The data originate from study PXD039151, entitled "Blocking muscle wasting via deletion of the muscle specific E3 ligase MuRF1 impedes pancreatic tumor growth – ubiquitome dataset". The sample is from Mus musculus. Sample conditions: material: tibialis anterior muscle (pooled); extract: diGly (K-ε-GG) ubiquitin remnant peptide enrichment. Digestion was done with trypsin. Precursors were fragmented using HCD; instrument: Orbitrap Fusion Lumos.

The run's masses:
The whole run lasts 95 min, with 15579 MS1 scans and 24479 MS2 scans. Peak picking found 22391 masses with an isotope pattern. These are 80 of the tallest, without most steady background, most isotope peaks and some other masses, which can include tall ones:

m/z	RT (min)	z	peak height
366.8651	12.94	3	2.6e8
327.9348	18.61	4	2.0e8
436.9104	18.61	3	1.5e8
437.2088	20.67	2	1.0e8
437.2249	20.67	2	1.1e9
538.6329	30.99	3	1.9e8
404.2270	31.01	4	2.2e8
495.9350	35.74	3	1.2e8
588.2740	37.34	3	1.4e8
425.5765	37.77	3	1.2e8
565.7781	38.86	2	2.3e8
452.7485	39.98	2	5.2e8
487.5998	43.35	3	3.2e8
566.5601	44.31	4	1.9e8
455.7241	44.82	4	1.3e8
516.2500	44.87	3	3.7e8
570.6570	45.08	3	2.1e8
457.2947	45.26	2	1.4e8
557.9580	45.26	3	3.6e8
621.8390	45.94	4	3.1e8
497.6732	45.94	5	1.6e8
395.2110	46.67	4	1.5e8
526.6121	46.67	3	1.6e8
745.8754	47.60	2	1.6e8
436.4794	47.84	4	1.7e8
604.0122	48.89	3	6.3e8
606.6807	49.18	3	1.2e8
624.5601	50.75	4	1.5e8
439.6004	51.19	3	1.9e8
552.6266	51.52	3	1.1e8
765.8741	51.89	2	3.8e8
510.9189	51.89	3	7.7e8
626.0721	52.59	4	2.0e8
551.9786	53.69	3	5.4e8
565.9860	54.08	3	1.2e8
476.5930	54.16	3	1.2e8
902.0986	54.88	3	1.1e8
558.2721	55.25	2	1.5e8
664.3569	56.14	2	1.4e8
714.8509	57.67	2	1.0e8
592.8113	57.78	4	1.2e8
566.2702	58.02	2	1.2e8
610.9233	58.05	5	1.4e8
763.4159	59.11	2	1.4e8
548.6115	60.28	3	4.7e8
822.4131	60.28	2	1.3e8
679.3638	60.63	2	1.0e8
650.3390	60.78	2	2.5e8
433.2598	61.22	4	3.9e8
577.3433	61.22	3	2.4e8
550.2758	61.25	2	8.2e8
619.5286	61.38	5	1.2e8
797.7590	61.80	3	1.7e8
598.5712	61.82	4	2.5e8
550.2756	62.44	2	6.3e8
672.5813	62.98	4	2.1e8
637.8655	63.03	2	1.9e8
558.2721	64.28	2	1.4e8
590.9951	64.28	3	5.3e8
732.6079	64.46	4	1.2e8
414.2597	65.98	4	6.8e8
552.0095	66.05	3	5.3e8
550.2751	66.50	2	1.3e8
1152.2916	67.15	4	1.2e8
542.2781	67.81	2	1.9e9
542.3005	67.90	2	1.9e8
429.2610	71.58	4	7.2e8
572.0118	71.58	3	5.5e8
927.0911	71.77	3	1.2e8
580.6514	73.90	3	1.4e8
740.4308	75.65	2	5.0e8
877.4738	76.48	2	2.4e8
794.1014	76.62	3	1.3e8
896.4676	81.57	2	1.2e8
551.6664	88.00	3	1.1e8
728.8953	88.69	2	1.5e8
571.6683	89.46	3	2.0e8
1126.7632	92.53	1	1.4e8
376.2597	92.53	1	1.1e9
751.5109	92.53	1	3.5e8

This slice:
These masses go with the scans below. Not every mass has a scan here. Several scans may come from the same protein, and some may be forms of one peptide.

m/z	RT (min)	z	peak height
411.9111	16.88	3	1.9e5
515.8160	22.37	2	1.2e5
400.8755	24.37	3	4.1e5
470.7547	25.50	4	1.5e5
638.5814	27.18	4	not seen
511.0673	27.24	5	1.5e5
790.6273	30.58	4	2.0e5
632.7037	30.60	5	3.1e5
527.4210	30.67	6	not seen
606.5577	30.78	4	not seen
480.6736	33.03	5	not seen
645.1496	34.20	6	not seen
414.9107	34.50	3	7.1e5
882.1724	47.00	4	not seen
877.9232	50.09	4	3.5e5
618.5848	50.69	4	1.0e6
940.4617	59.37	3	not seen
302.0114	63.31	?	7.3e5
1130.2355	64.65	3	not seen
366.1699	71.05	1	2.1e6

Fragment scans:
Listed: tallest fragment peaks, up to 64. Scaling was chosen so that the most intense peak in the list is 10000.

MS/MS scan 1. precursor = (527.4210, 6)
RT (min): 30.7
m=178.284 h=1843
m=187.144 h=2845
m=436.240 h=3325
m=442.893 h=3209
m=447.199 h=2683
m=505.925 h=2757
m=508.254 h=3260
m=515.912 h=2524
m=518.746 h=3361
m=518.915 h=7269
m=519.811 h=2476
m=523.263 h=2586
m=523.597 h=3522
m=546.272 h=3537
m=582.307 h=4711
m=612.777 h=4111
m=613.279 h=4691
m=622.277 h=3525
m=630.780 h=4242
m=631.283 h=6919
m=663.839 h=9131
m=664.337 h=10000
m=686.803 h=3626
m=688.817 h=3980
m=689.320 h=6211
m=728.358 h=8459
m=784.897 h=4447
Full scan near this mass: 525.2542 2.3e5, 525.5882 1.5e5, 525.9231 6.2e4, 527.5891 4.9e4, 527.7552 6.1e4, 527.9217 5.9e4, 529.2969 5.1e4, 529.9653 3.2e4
First choice: EPTHVEESHSQQTTLEYGYKEHISTTK (about even)
From: Titin (Ttn, A2ASS6), if the peptide is right
Ion assignments:
436.240,y4
582.307,y10²⁺
663.839,y11²⁺
442.893,y11³⁺
728.358,y12²⁺
784.897,y13²⁺
523.597,y13³⁺
631.283,b11²⁺
447.199,b4-H2O
546.272,b5-H2O
622.277,b11-H2O²⁺
686.803,b12-NH3²⁺
664.337,y11²⁺ isotope

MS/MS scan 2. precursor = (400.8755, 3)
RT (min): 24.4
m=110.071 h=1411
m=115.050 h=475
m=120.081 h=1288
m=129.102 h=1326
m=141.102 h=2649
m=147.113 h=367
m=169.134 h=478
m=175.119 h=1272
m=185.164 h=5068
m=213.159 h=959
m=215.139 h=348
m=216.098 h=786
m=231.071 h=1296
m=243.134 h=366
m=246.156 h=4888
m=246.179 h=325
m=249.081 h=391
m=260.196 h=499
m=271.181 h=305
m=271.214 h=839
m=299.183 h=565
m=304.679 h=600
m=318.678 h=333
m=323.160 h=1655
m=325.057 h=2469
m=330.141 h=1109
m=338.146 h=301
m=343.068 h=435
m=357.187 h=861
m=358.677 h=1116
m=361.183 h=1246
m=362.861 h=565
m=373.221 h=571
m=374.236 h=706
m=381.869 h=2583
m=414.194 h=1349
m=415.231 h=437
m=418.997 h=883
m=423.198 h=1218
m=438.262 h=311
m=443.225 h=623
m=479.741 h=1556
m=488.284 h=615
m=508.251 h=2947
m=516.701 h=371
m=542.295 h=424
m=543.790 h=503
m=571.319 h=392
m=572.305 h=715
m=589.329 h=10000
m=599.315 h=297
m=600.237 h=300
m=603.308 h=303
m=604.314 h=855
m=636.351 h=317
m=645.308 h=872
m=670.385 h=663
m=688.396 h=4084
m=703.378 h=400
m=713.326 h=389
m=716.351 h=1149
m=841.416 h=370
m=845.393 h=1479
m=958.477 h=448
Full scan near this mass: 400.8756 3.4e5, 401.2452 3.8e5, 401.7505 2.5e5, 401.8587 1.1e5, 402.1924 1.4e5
First choice: K(gg)IEAHFDAR (almost certain)
From: Titin (Ttn, A2ASS6)
Ion assignments:
175.119,y1
246.156,y2
361.183,y3
508.251,y4
645.308,y5
323.160,y5²⁺
716.351,y6
358.677,y6²⁺
845.393,y7
423.198,y7²⁺
958.477,y8
479.741,y8²⁺
414.194,y7-H2O²⁺
338.146,internal EAH
110.071,immonium H
120.081,immonium F

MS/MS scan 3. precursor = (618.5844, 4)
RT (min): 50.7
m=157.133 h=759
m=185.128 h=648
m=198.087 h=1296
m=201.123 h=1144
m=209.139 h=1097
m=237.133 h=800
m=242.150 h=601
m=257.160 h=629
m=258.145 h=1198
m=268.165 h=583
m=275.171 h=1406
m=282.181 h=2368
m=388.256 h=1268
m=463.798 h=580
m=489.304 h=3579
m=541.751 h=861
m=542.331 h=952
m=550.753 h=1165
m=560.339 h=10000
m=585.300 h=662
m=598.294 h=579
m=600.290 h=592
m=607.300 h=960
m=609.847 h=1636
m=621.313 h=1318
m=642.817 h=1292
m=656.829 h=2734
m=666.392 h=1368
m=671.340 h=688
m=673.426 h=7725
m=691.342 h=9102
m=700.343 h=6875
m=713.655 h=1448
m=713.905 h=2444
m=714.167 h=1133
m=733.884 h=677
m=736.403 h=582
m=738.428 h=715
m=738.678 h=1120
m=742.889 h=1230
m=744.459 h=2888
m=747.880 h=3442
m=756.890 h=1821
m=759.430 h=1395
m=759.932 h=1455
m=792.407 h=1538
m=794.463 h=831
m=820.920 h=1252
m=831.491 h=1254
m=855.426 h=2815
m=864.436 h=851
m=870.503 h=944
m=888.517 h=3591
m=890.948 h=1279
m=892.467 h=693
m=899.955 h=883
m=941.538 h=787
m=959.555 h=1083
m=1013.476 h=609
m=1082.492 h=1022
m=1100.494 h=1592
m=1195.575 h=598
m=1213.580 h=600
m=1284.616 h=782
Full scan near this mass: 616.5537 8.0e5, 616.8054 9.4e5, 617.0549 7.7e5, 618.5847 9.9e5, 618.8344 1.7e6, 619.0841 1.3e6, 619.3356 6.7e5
First choice: ISVPKTEHGYEASIAGSAIATLQK (almost certain)
From: Titin (Ttn, A2ASS6)
Ion assignments:
275.171,y2
388.256,y3
489.304,y4
560.339,y5
673.426,y6
744.459,y7
831.491,y8
888.517,y9
959.555,y10
201.123,b2
621.313,b11²⁺
656.829,b12²⁺
700.343,b13²⁺
756.890,b14²⁺
792.407,b15²⁺
820.920,b16²⁺
864.436,b17²⁺
899.955,b18²⁺
257.160,y2-H2O
258.145,y2-NH3
542.331,y5-H2O
870.503,y9-H2O
941.538,y10-H2O
282.181,b3-H2O
691.342,b13-H2O²⁺
747.880,b14-H2O²⁺
855.426,b17-H2O²⁺
890.948,b18-H2O²⁺
157.133,internal IA-CO
185.128,internal IA
242.150,internal LQ

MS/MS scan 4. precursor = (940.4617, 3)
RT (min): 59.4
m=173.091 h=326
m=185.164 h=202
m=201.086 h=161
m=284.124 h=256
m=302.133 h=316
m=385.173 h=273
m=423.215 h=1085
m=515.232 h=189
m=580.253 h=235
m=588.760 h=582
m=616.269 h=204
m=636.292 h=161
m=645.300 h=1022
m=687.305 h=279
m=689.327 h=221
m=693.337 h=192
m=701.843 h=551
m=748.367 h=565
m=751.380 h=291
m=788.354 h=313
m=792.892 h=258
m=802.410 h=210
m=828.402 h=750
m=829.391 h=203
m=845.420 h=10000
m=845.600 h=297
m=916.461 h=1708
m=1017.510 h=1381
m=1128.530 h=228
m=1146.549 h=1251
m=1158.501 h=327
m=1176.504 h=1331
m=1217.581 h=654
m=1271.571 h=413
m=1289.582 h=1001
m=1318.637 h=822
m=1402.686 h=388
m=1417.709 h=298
First choice: ATNGSGQATSTAELLVTAETAPPNFSQR (almost certain)
From: Titin (Ttn, A2ASS6)
Ion assignments:
748.367,y6
845.420,y7
423.215,y7²⁺
916.461,y8
1017.510,y9
1146.549,y10
1217.581,y11
1318.637,y12
1417.709,y13
173.091,b2
616.269,b7
687.305,b8
788.354,b9
1176.504,b13
1289.582,b14
1402.686,b15
828.402,y7-NH3
1128.530,y10-H2O
1158.501,b13-H2O
1271.571,b14-H2O
201.086,internal AE
284.124,internal TAE-H2O
302.133,internal TAE

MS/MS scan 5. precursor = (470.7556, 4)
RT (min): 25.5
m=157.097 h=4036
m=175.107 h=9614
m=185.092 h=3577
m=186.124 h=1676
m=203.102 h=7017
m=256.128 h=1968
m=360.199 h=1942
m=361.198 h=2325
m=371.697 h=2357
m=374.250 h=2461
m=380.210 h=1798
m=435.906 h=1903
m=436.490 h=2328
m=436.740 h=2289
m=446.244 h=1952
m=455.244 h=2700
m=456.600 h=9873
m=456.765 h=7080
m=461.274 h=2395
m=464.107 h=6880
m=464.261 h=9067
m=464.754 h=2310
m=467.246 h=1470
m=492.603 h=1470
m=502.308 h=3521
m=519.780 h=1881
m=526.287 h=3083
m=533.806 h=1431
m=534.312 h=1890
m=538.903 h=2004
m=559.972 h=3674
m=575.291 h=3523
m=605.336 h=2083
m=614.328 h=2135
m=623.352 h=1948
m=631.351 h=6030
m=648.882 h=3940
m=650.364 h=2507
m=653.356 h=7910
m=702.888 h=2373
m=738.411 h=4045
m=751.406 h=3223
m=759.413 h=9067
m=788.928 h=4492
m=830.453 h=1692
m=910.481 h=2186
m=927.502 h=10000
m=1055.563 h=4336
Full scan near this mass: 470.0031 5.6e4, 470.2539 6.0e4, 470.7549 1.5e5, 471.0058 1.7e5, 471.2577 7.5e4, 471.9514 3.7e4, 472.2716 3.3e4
First choice: TTTTAVHIQPAQEQARK (almost certain)
From: Titin (Ttn, A2ASS6)
Ion assignments:
374.250,y3
502.308,y4
631.351,y5
759.413,y6
380.210,y6²⁺
830.453,y7
927.502,y8
464.261,y8²⁺
1055.563,y9
653.356,y11²⁺
435.906,y11³⁺
702.888,y12²⁺
738.411,y13²⁺
492.603,y13³⁺
788.928,y14²⁺
526.287,y14³⁺
559.972,y15³⁺
203.102,b2
614.328,y5-NH3
371.697,y6-NH3²⁺
910.481,y8-NH3
455.244,y8-H2O²⁺
185.092,b2-H2O
175.107,a2

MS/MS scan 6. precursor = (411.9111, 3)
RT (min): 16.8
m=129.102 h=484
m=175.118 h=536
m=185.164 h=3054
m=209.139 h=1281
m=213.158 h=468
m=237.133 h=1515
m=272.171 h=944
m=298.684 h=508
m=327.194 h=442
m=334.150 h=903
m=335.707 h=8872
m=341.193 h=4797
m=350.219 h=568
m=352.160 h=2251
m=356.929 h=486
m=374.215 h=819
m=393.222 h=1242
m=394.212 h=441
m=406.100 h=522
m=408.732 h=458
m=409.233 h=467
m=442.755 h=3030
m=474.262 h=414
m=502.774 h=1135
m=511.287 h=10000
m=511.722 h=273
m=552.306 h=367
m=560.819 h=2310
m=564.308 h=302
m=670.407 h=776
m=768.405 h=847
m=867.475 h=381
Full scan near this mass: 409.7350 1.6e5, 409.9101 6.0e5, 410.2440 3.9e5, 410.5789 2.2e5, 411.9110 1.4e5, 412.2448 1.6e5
First choice: LVHVDK(gg)RPR (almost certain)
From: Titin (Ttn, A2ASS6)
Ion assignments:
175.118,y1
272.171,y2
670.407,y4
335.707,y4²⁺
393.222,y5²⁺
442.755,y6²⁺
511.287,y7²⁺
341.193,y7³⁺
560.819,y8²⁺
374.215,y8³⁺
213.158,b2
350.219,b3
564.308,b5
327.194,y4-NH3²⁺
768.405,y5-NH3
867.475,y6-NH3
502.774,y7-NH3²⁺
552.306,y8-NH3²⁺
185.164,a2
209.139,internal VH-CO
237.133,internal VH
352.160,internal HVD

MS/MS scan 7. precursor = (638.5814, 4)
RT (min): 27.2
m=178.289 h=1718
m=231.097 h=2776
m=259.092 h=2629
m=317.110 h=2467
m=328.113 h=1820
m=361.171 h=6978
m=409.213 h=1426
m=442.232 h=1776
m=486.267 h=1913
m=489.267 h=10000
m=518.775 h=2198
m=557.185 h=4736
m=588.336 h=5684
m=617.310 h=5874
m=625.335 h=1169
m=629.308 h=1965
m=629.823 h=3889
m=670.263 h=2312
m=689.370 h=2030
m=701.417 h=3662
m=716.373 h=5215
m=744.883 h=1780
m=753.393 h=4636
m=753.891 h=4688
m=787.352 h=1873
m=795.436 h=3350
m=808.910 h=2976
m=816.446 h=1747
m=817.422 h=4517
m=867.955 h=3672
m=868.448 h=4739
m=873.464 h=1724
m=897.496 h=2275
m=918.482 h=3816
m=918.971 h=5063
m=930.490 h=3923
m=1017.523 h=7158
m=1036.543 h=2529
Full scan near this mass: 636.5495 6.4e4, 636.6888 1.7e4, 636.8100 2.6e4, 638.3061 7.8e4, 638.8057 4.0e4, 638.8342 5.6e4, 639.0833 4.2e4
First choice: TREVMVTTQEQTHISHEQIRK (highly likely)
From: Titin (Ttn, A2ASS6)
Ion assignments:
897.496,y7
753.393,y12²⁺
867.955,y14²⁺
486.267,b4
617.310,b5
716.373,b6
817.422,b7
409.213,b7²⁺
918.482,b8
744.883,y12-NH3²⁺
808.910,y13-NH3²⁺
753.891,y12²⁺ isotope

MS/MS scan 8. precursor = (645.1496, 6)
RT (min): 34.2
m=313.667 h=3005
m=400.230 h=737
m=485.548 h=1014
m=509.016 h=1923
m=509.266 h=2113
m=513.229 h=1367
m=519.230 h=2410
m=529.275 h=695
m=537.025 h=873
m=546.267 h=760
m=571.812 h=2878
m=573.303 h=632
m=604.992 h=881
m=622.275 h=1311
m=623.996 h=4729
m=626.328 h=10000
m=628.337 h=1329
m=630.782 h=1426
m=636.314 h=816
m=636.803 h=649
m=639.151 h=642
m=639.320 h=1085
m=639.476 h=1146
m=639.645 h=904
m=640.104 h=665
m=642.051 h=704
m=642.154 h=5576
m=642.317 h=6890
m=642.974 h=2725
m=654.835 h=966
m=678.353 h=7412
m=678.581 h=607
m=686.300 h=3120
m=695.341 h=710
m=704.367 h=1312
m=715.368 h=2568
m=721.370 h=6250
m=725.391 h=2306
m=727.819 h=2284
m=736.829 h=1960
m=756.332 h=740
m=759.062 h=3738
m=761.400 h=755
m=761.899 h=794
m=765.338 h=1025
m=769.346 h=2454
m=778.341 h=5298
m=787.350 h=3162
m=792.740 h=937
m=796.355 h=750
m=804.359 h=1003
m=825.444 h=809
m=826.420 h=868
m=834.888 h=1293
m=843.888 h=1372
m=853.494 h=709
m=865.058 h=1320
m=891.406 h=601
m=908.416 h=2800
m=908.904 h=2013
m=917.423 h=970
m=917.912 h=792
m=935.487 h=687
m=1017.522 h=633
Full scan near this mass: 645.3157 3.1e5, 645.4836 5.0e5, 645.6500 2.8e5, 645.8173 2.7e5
First choice: EPTHVEESHSQQTTLEYGYKEHISTTKVPEQPR (highly likely)
From: Titin (Ttn, A2ASS6)
Ion assignments:
400.230,y3
529.275,y4
626.328,y5
313.667,y5²⁺
725.391,y6
853.494,y7
571.812,y10²⁺
761.400,y13²⁺
825.444,y14²⁺
604.992,y15³⁺
935.487,y16²⁺
623.996,y16³⁺
678.353,y17³⁺
721.370,y18³⁺
759.062,y19³⁺
792.740,y20³⁺
826.420,y21³⁺
796.355,b14²⁺
917.423,b16²⁺
546.267,b5-H2O
804.359,b7-H2O
622.275,b11-H2O²⁺
686.300,b12-H2O²⁺
736.829,b13-H2O²⁺
787.350,b14-H2O²⁺
843.888,b15-H2O²⁺
908.416,b16-H2O²⁺
908.904,b16-NH3²⁺
642.154,precursor-H2O⁶⁺
642.317,precursor-NH3⁶⁺
761.899,y13²⁺ isotope

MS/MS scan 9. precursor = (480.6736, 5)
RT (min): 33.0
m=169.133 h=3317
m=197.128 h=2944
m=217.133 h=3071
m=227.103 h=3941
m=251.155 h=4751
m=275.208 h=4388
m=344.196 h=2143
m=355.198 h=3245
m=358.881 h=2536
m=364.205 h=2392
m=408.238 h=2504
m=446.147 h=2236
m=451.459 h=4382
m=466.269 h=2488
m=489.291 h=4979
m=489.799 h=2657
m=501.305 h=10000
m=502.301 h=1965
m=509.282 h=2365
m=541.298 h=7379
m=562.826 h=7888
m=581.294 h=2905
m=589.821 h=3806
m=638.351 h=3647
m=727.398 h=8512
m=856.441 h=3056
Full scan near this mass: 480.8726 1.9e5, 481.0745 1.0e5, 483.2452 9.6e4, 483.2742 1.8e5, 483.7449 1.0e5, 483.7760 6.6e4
First choice: FPVIK(gg)KPEAPPPKEPEPEKK (about even) / FPVIKK(gg)PEAPPPKEPEPEKK (about even)
Same sequence; the site is what is uncertain.
From: a variant or close relative of Titin (Ttn, A2ASS6)
Ion assignments, assuming the first:
275.208,y2
501.305,y4
251.155,y4²⁺
727.398,y6
364.205,y6²⁺
856.441,y7
541.298,y9²⁺
589.821,y10²⁺
638.351,y11²⁺
344.196,b3
562.826,b9²⁺
355.198,y6-H2O²⁺
217.133,a2
169.133,internal PV-CO
197.128,internal PV
227.103,internal PE
581.294,internal PKEPE

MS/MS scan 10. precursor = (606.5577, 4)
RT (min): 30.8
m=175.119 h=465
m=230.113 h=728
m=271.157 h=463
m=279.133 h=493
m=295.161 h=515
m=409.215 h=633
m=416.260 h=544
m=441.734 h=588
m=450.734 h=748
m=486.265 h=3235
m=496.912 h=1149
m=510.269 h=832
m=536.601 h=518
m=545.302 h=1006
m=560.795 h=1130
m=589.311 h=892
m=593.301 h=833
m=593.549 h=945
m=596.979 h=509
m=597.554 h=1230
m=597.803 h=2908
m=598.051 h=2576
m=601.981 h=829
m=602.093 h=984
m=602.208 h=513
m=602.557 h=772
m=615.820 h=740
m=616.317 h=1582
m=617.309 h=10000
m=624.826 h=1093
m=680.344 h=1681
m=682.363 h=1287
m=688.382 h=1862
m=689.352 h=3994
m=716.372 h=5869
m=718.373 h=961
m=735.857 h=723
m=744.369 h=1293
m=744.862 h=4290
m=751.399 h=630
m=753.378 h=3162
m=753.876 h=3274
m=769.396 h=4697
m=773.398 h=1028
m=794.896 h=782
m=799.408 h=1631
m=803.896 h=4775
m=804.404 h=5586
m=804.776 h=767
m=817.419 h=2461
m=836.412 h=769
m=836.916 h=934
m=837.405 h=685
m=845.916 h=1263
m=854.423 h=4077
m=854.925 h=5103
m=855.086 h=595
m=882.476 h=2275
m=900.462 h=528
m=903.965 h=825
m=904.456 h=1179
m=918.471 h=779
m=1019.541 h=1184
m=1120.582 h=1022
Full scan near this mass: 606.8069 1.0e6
Against scan 7, this peptide measures about 128.09 Da lighter. The peaks in common include scan 7's b4, b5, b6, b7, b7²⁺ and b8. Moved by the same mass, divided by the ion's charge: that scan's y7 to 769.396 (y6 here), y12²⁺ to 689.352 (y11²⁺ here), y14²⁺ to 803.896 (y13²⁺ here).
First choice: TREVMVTTQEQTHISHEQIR (almost certain)
From: Titin (Ttn, A2ASS6)
Ion assignments:
175.119,y1
416.260,y3
545.302,y4
682.363,y5
769.396,y6
882.476,y7
441.734,y7²⁺
1019.541,y8
510.269,y8²⁺
1120.582,y9
560.795,y9²⁺
624.826,y10²⁺
689.352,y11²⁺
753.378,y12²⁺
803.896,y13²⁺
854.423,y14²⁺
903.965,y15²⁺
486.265,b4
617.309,b5
716.372,b6
817.419,b7
409.215,b7²⁺
918.471,b8
751.399,y6-H2O
615.820,y10-H2O²⁺
616.317,y10-NH3²⁺
680.344,y11-H2O²⁺
744.369,y12-H2O²⁺
744.862,y12-NH3²⁺
794.896,y13-H2O²⁺
845.916,y14-NH3²⁺
799.408,b7-H2O
900.462,b8-H2O
450.734,b8-H2O²⁺
589.311,a5
688.382,a6
230.113,internal TQ
753.876,y12²⁺ isotope
804.404,y13²⁺ isotope
854.925,y14²⁺ isotope

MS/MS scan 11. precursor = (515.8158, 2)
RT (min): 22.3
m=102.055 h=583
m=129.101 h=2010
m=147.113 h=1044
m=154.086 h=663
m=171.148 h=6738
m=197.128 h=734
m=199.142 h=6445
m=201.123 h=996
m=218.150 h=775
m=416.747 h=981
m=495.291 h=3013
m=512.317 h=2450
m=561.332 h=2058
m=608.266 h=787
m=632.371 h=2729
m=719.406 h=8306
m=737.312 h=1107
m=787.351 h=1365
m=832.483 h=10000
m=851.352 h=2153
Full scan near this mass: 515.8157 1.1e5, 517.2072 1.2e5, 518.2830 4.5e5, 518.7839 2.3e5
First choice: VVISATK(gg)AK (almost certain)
From: Titin (Ttn, A2ASS6)
Ion assignments:
147.113,y1
218.150,y2
561.332,y4
632.371,y5
719.406,y6
832.483,y7
416.747,y7²⁺
199.142,b2
129.101,y1-H2O
201.123,y2-NH3
171.148,a2

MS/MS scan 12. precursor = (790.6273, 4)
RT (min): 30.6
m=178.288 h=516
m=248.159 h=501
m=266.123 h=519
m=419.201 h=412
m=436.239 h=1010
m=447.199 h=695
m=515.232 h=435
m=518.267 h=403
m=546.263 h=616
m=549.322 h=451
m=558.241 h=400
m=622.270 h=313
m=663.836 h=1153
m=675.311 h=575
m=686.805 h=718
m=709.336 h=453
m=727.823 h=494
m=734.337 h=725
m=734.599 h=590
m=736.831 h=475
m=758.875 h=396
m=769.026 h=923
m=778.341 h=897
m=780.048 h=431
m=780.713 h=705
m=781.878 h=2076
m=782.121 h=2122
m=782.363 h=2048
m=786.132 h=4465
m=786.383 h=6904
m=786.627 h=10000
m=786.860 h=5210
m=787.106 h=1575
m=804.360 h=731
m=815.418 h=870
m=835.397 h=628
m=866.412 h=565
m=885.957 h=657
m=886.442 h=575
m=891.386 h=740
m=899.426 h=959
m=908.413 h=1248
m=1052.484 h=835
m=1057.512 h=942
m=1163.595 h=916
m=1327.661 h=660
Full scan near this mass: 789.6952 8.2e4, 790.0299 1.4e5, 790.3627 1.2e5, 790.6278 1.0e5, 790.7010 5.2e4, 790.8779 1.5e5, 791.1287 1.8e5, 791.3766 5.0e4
First choice: EPTHVEESHSQQTTLEYGYKEHISTTK (highly likely)
From: Titin (Ttn, A2ASS6)
Ion assignments:
248.159,y2
436.239,y4
549.322,y5
815.418,y7
1163.595,y10
663.836,y11²⁺
885.957,y15²⁺
1057.512,y18²⁺
780.048,y20³⁺
782.363,b20³⁺
447.199,b4-H2O
546.263,b5-H2O
675.311,b6-H2O
804.360,b7-H2O
891.386,b8-H2O
558.241,b10-H2O²⁺
622.270,b11-H2O²⁺
686.805,b12-NH3²⁺
736.831,b13-H2O²⁺
908.413,b16-H2O²⁺
786.132,precursor-H2O⁴⁺
786.383,precursor-NH3⁴⁺
786.627,precursor-NH3⁴⁺ isotope

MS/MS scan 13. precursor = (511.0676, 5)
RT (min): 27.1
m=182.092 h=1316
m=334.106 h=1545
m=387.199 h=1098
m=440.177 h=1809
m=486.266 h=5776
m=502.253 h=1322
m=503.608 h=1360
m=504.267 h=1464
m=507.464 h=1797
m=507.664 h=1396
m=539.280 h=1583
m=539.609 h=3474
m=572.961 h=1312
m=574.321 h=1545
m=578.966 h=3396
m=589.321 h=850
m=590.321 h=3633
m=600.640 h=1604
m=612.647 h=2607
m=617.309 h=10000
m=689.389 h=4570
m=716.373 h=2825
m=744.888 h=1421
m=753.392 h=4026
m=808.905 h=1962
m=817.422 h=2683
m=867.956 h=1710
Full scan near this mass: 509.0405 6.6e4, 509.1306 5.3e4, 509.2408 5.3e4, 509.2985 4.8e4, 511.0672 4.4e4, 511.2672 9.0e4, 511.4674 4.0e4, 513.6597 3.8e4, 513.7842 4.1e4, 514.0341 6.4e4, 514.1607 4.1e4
The same neutral mass as scan 7, at another charge and at about the same time. Recurring here: scan 7's b4, b5, b6, b7, y12²⁺ and y14²⁺.
First choice: TREVMVTTQEQTHISHEQIRK (highly likely)
From: Titin (Ttn, A2ASS6)
Ion assignments:
574.321,y9²⁺
753.392,y12²⁺
867.956,y14²⁺
578.966,y14³⁺
612.647,y15³⁺
387.199,b3
486.266,b4
617.309,b5
716.373,b6
817.422,b7
744.888,y12-NH3²⁺
808.905,y13-NH3²⁺
507.464,precursor-H2O⁵⁺
507.664,precursor-NH3⁵⁺

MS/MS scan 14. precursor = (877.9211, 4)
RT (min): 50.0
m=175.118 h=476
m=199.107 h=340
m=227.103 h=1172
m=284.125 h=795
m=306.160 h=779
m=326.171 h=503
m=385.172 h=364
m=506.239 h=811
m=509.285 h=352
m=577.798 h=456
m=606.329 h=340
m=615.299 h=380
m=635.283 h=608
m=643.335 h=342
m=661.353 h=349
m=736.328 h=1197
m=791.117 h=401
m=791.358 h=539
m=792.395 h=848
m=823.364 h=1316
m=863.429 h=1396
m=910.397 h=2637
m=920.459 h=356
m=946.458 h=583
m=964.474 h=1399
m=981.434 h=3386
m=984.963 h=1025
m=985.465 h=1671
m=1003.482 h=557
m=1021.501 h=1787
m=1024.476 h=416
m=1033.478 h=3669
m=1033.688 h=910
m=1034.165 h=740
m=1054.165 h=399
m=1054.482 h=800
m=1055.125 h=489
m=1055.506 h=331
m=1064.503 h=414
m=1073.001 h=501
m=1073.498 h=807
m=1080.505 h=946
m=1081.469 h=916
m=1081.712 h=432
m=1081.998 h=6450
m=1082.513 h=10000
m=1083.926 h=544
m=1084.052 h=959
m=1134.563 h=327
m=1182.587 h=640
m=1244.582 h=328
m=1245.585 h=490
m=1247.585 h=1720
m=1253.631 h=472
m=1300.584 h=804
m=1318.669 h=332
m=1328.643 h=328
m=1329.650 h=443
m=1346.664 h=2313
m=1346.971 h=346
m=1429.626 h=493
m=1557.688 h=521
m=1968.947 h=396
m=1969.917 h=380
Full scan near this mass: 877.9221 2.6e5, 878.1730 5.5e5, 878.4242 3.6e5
First choice: KTQTTTMATGPEVPPPWKQEGYVASSTEAEMR (almost certain)
From: Titin (Ttn, A2ASS6)
Ion assignments:
175.118,y1
306.160,y2
506.239,y4
635.283,y5
736.328,y6
823.364,y7
910.397,y8
981.434,y9
1080.505,y10
1300.584,y12
1429.626,y13
1557.688,y14
984.963,y17²⁺
1033.478,y18²⁺
661.353,b6
792.395,b7
863.429,b8
964.474,b9
1021.501,b10
1247.585,b12
1346.664,b13
1024.476,y18-H2O²⁺
1073.001,y19-H2O²⁺
1073.498,y19-NH3²⁺
643.335,b6-H2O
946.458,b9-H2O
1003.482,b10-H2O
615.299,b12-H2O²⁺
1328.643,b13-H2O
1329.650,b13-NH3
1318.669,a13
199.107,internal PE-CO
227.103,internal PE
284.125,internal GPE
326.171,internal PEV
385.172,internal TGPE
509.285,internal PPWK
985.465,y17²⁺ isotope

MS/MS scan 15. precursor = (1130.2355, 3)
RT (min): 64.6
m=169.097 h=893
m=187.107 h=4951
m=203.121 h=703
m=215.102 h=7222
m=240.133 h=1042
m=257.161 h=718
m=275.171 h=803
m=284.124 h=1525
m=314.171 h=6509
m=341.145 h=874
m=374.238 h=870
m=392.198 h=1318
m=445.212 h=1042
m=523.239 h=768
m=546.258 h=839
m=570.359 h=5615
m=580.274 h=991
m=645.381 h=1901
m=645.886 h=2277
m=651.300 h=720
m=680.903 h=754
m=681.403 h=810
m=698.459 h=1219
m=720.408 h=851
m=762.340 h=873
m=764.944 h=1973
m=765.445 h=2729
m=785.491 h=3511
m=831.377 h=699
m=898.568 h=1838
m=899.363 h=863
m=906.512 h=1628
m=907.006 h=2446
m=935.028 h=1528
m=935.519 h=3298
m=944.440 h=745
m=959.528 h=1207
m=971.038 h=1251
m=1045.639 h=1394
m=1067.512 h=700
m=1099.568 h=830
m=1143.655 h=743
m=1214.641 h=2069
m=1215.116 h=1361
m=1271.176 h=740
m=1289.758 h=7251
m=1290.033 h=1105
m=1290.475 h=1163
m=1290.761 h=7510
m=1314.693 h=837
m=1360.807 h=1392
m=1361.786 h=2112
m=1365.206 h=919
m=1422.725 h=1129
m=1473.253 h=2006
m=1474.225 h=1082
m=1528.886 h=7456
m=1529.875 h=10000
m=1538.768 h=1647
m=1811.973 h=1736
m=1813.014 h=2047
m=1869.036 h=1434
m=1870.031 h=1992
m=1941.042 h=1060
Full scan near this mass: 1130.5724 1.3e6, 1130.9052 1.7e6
First choice: DVVMTDTSITEEQAGPGEPAAPFFISKPVVQK (almost certain)
From: Titin (Ttn, A2ASS6)
Ion assignments:
275.171,y2
374.238,y3
570.359,y5
698.459,y6
785.491,y7
898.568,y8
1045.639,y9
1289.758,y11
645.381,y11²⁺
1360.807,y12
680.903,y12²⁺
1528.886,y14
764.944,y14²⁺
1811.973,y17
906.512,y17²⁺
1869.036,y18
935.028,y18²⁺
215.102,b2
314.171,b3
445.212,b4
546.258,b5
762.340,b7
257.161,y2-H2O
944.440,b9-H2O
187.107,a2
169.097,internal PA
240.133,internal PAA
284.124,internal PGE
341.145,internal GPGE
392.198,internal PFF
720.408,internal PFFISK
645.886,y11²⁺ isotope
681.403,y12²⁺ isotope
765.445,y14²⁺ isotope
907.006,y17²⁺ isotope
1290.761,y11 isotope
1870.031,y18 isotope

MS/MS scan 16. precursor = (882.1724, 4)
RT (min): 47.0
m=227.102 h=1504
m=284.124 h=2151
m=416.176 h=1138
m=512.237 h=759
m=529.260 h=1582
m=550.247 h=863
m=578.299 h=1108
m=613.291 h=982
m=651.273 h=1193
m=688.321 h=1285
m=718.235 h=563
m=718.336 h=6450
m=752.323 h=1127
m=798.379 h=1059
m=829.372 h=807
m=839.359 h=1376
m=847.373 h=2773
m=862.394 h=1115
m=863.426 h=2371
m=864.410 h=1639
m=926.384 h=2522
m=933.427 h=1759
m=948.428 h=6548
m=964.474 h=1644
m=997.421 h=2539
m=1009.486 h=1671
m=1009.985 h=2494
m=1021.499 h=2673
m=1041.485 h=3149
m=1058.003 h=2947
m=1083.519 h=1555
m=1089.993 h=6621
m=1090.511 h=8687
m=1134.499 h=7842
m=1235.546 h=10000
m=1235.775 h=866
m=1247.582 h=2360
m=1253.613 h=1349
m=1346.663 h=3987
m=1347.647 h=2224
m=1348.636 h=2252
First choice: KTQTTTMATGPEVPPPWKQEGYVASSTEAEM(ox)R via the M+1 peak (highly likely)
From: Titin (Ttn, A2ASS6)
Ion assignments:
651.273,y5
752.323,y6
839.359,y7
926.384,y8
997.421,y9
1041.485,y18²⁺
1089.993,y19²⁺
863.426,b8
964.474,b9
1021.499,b10
1247.582,b12
1346.663,b13
688.321,y6-CH4SO
933.427,y9-CH4SO
1009.486,y18-CH4SO²⁺
1058.003,y19-CH4SO²⁺
284.124,internal GPE
1009.985,y18-CH4SO²⁺ isotope

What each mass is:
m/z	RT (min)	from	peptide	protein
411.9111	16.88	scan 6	LVHVDK(gg)RPR	Ttn
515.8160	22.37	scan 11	VVISATK(gg)AK	Ttn
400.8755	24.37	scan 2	K(gg)IEAHFDAR	Ttn
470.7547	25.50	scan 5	TTTTAVHIQPAQEQARK	Ttn
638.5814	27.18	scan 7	TREVMVTTQEQTHISHEQIRK	Ttn
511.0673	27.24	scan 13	TREVMVTTQEQTHISHEQIRK	Ttn
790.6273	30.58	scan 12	EPTHVEESHSQQTTLEYGYKEHISTTK	Ttn
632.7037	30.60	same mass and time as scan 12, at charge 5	EPTHVEESHSQQTTLEYGYKEHISTTK	Ttn
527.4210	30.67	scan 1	EPTHVEESHSQQTTLEYGYKEHISTTK (uncertain)	Ttn, if the peptide is right
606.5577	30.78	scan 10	TREVMVTTQEQTHISHEQIR	Ttn
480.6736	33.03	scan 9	FPVIK(gg)KPEAPPPKEPEPEKK (site uncertain)	a variant or close relative of Ttn
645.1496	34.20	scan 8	EPTHVEESHSQQTTLEYGYKEHISTTKVPEQPR	Ttn
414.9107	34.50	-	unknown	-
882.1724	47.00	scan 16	KTQTTTMATGPEVPPPWKQEGYVASSTEAEM(ox)R via the M+1 peak	Ttn
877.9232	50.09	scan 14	KTQTTTMATGPEVPPPWKQEGYVASSTEAEMR	Ttn
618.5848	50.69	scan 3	ISVPKTEHGYEASIAGSAIATLQK	Ttn
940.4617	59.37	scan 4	ATNGSGQATSTAELLVTAETAPPNFSQR	Ttn
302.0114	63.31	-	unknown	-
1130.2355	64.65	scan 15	DVVMTDTSITEEQAGPGEPAAPFFISKPVVQK	Ttn
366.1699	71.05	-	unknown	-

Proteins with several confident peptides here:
- Scans 2, 3, 4, 5, 6, 7, 8, 9, 10, 11, 12, 13, 14, 15 and 16: 13 peptides of Titin (Ttn, A2ASS6) or of its close relatives. Scan 1 may belong here too.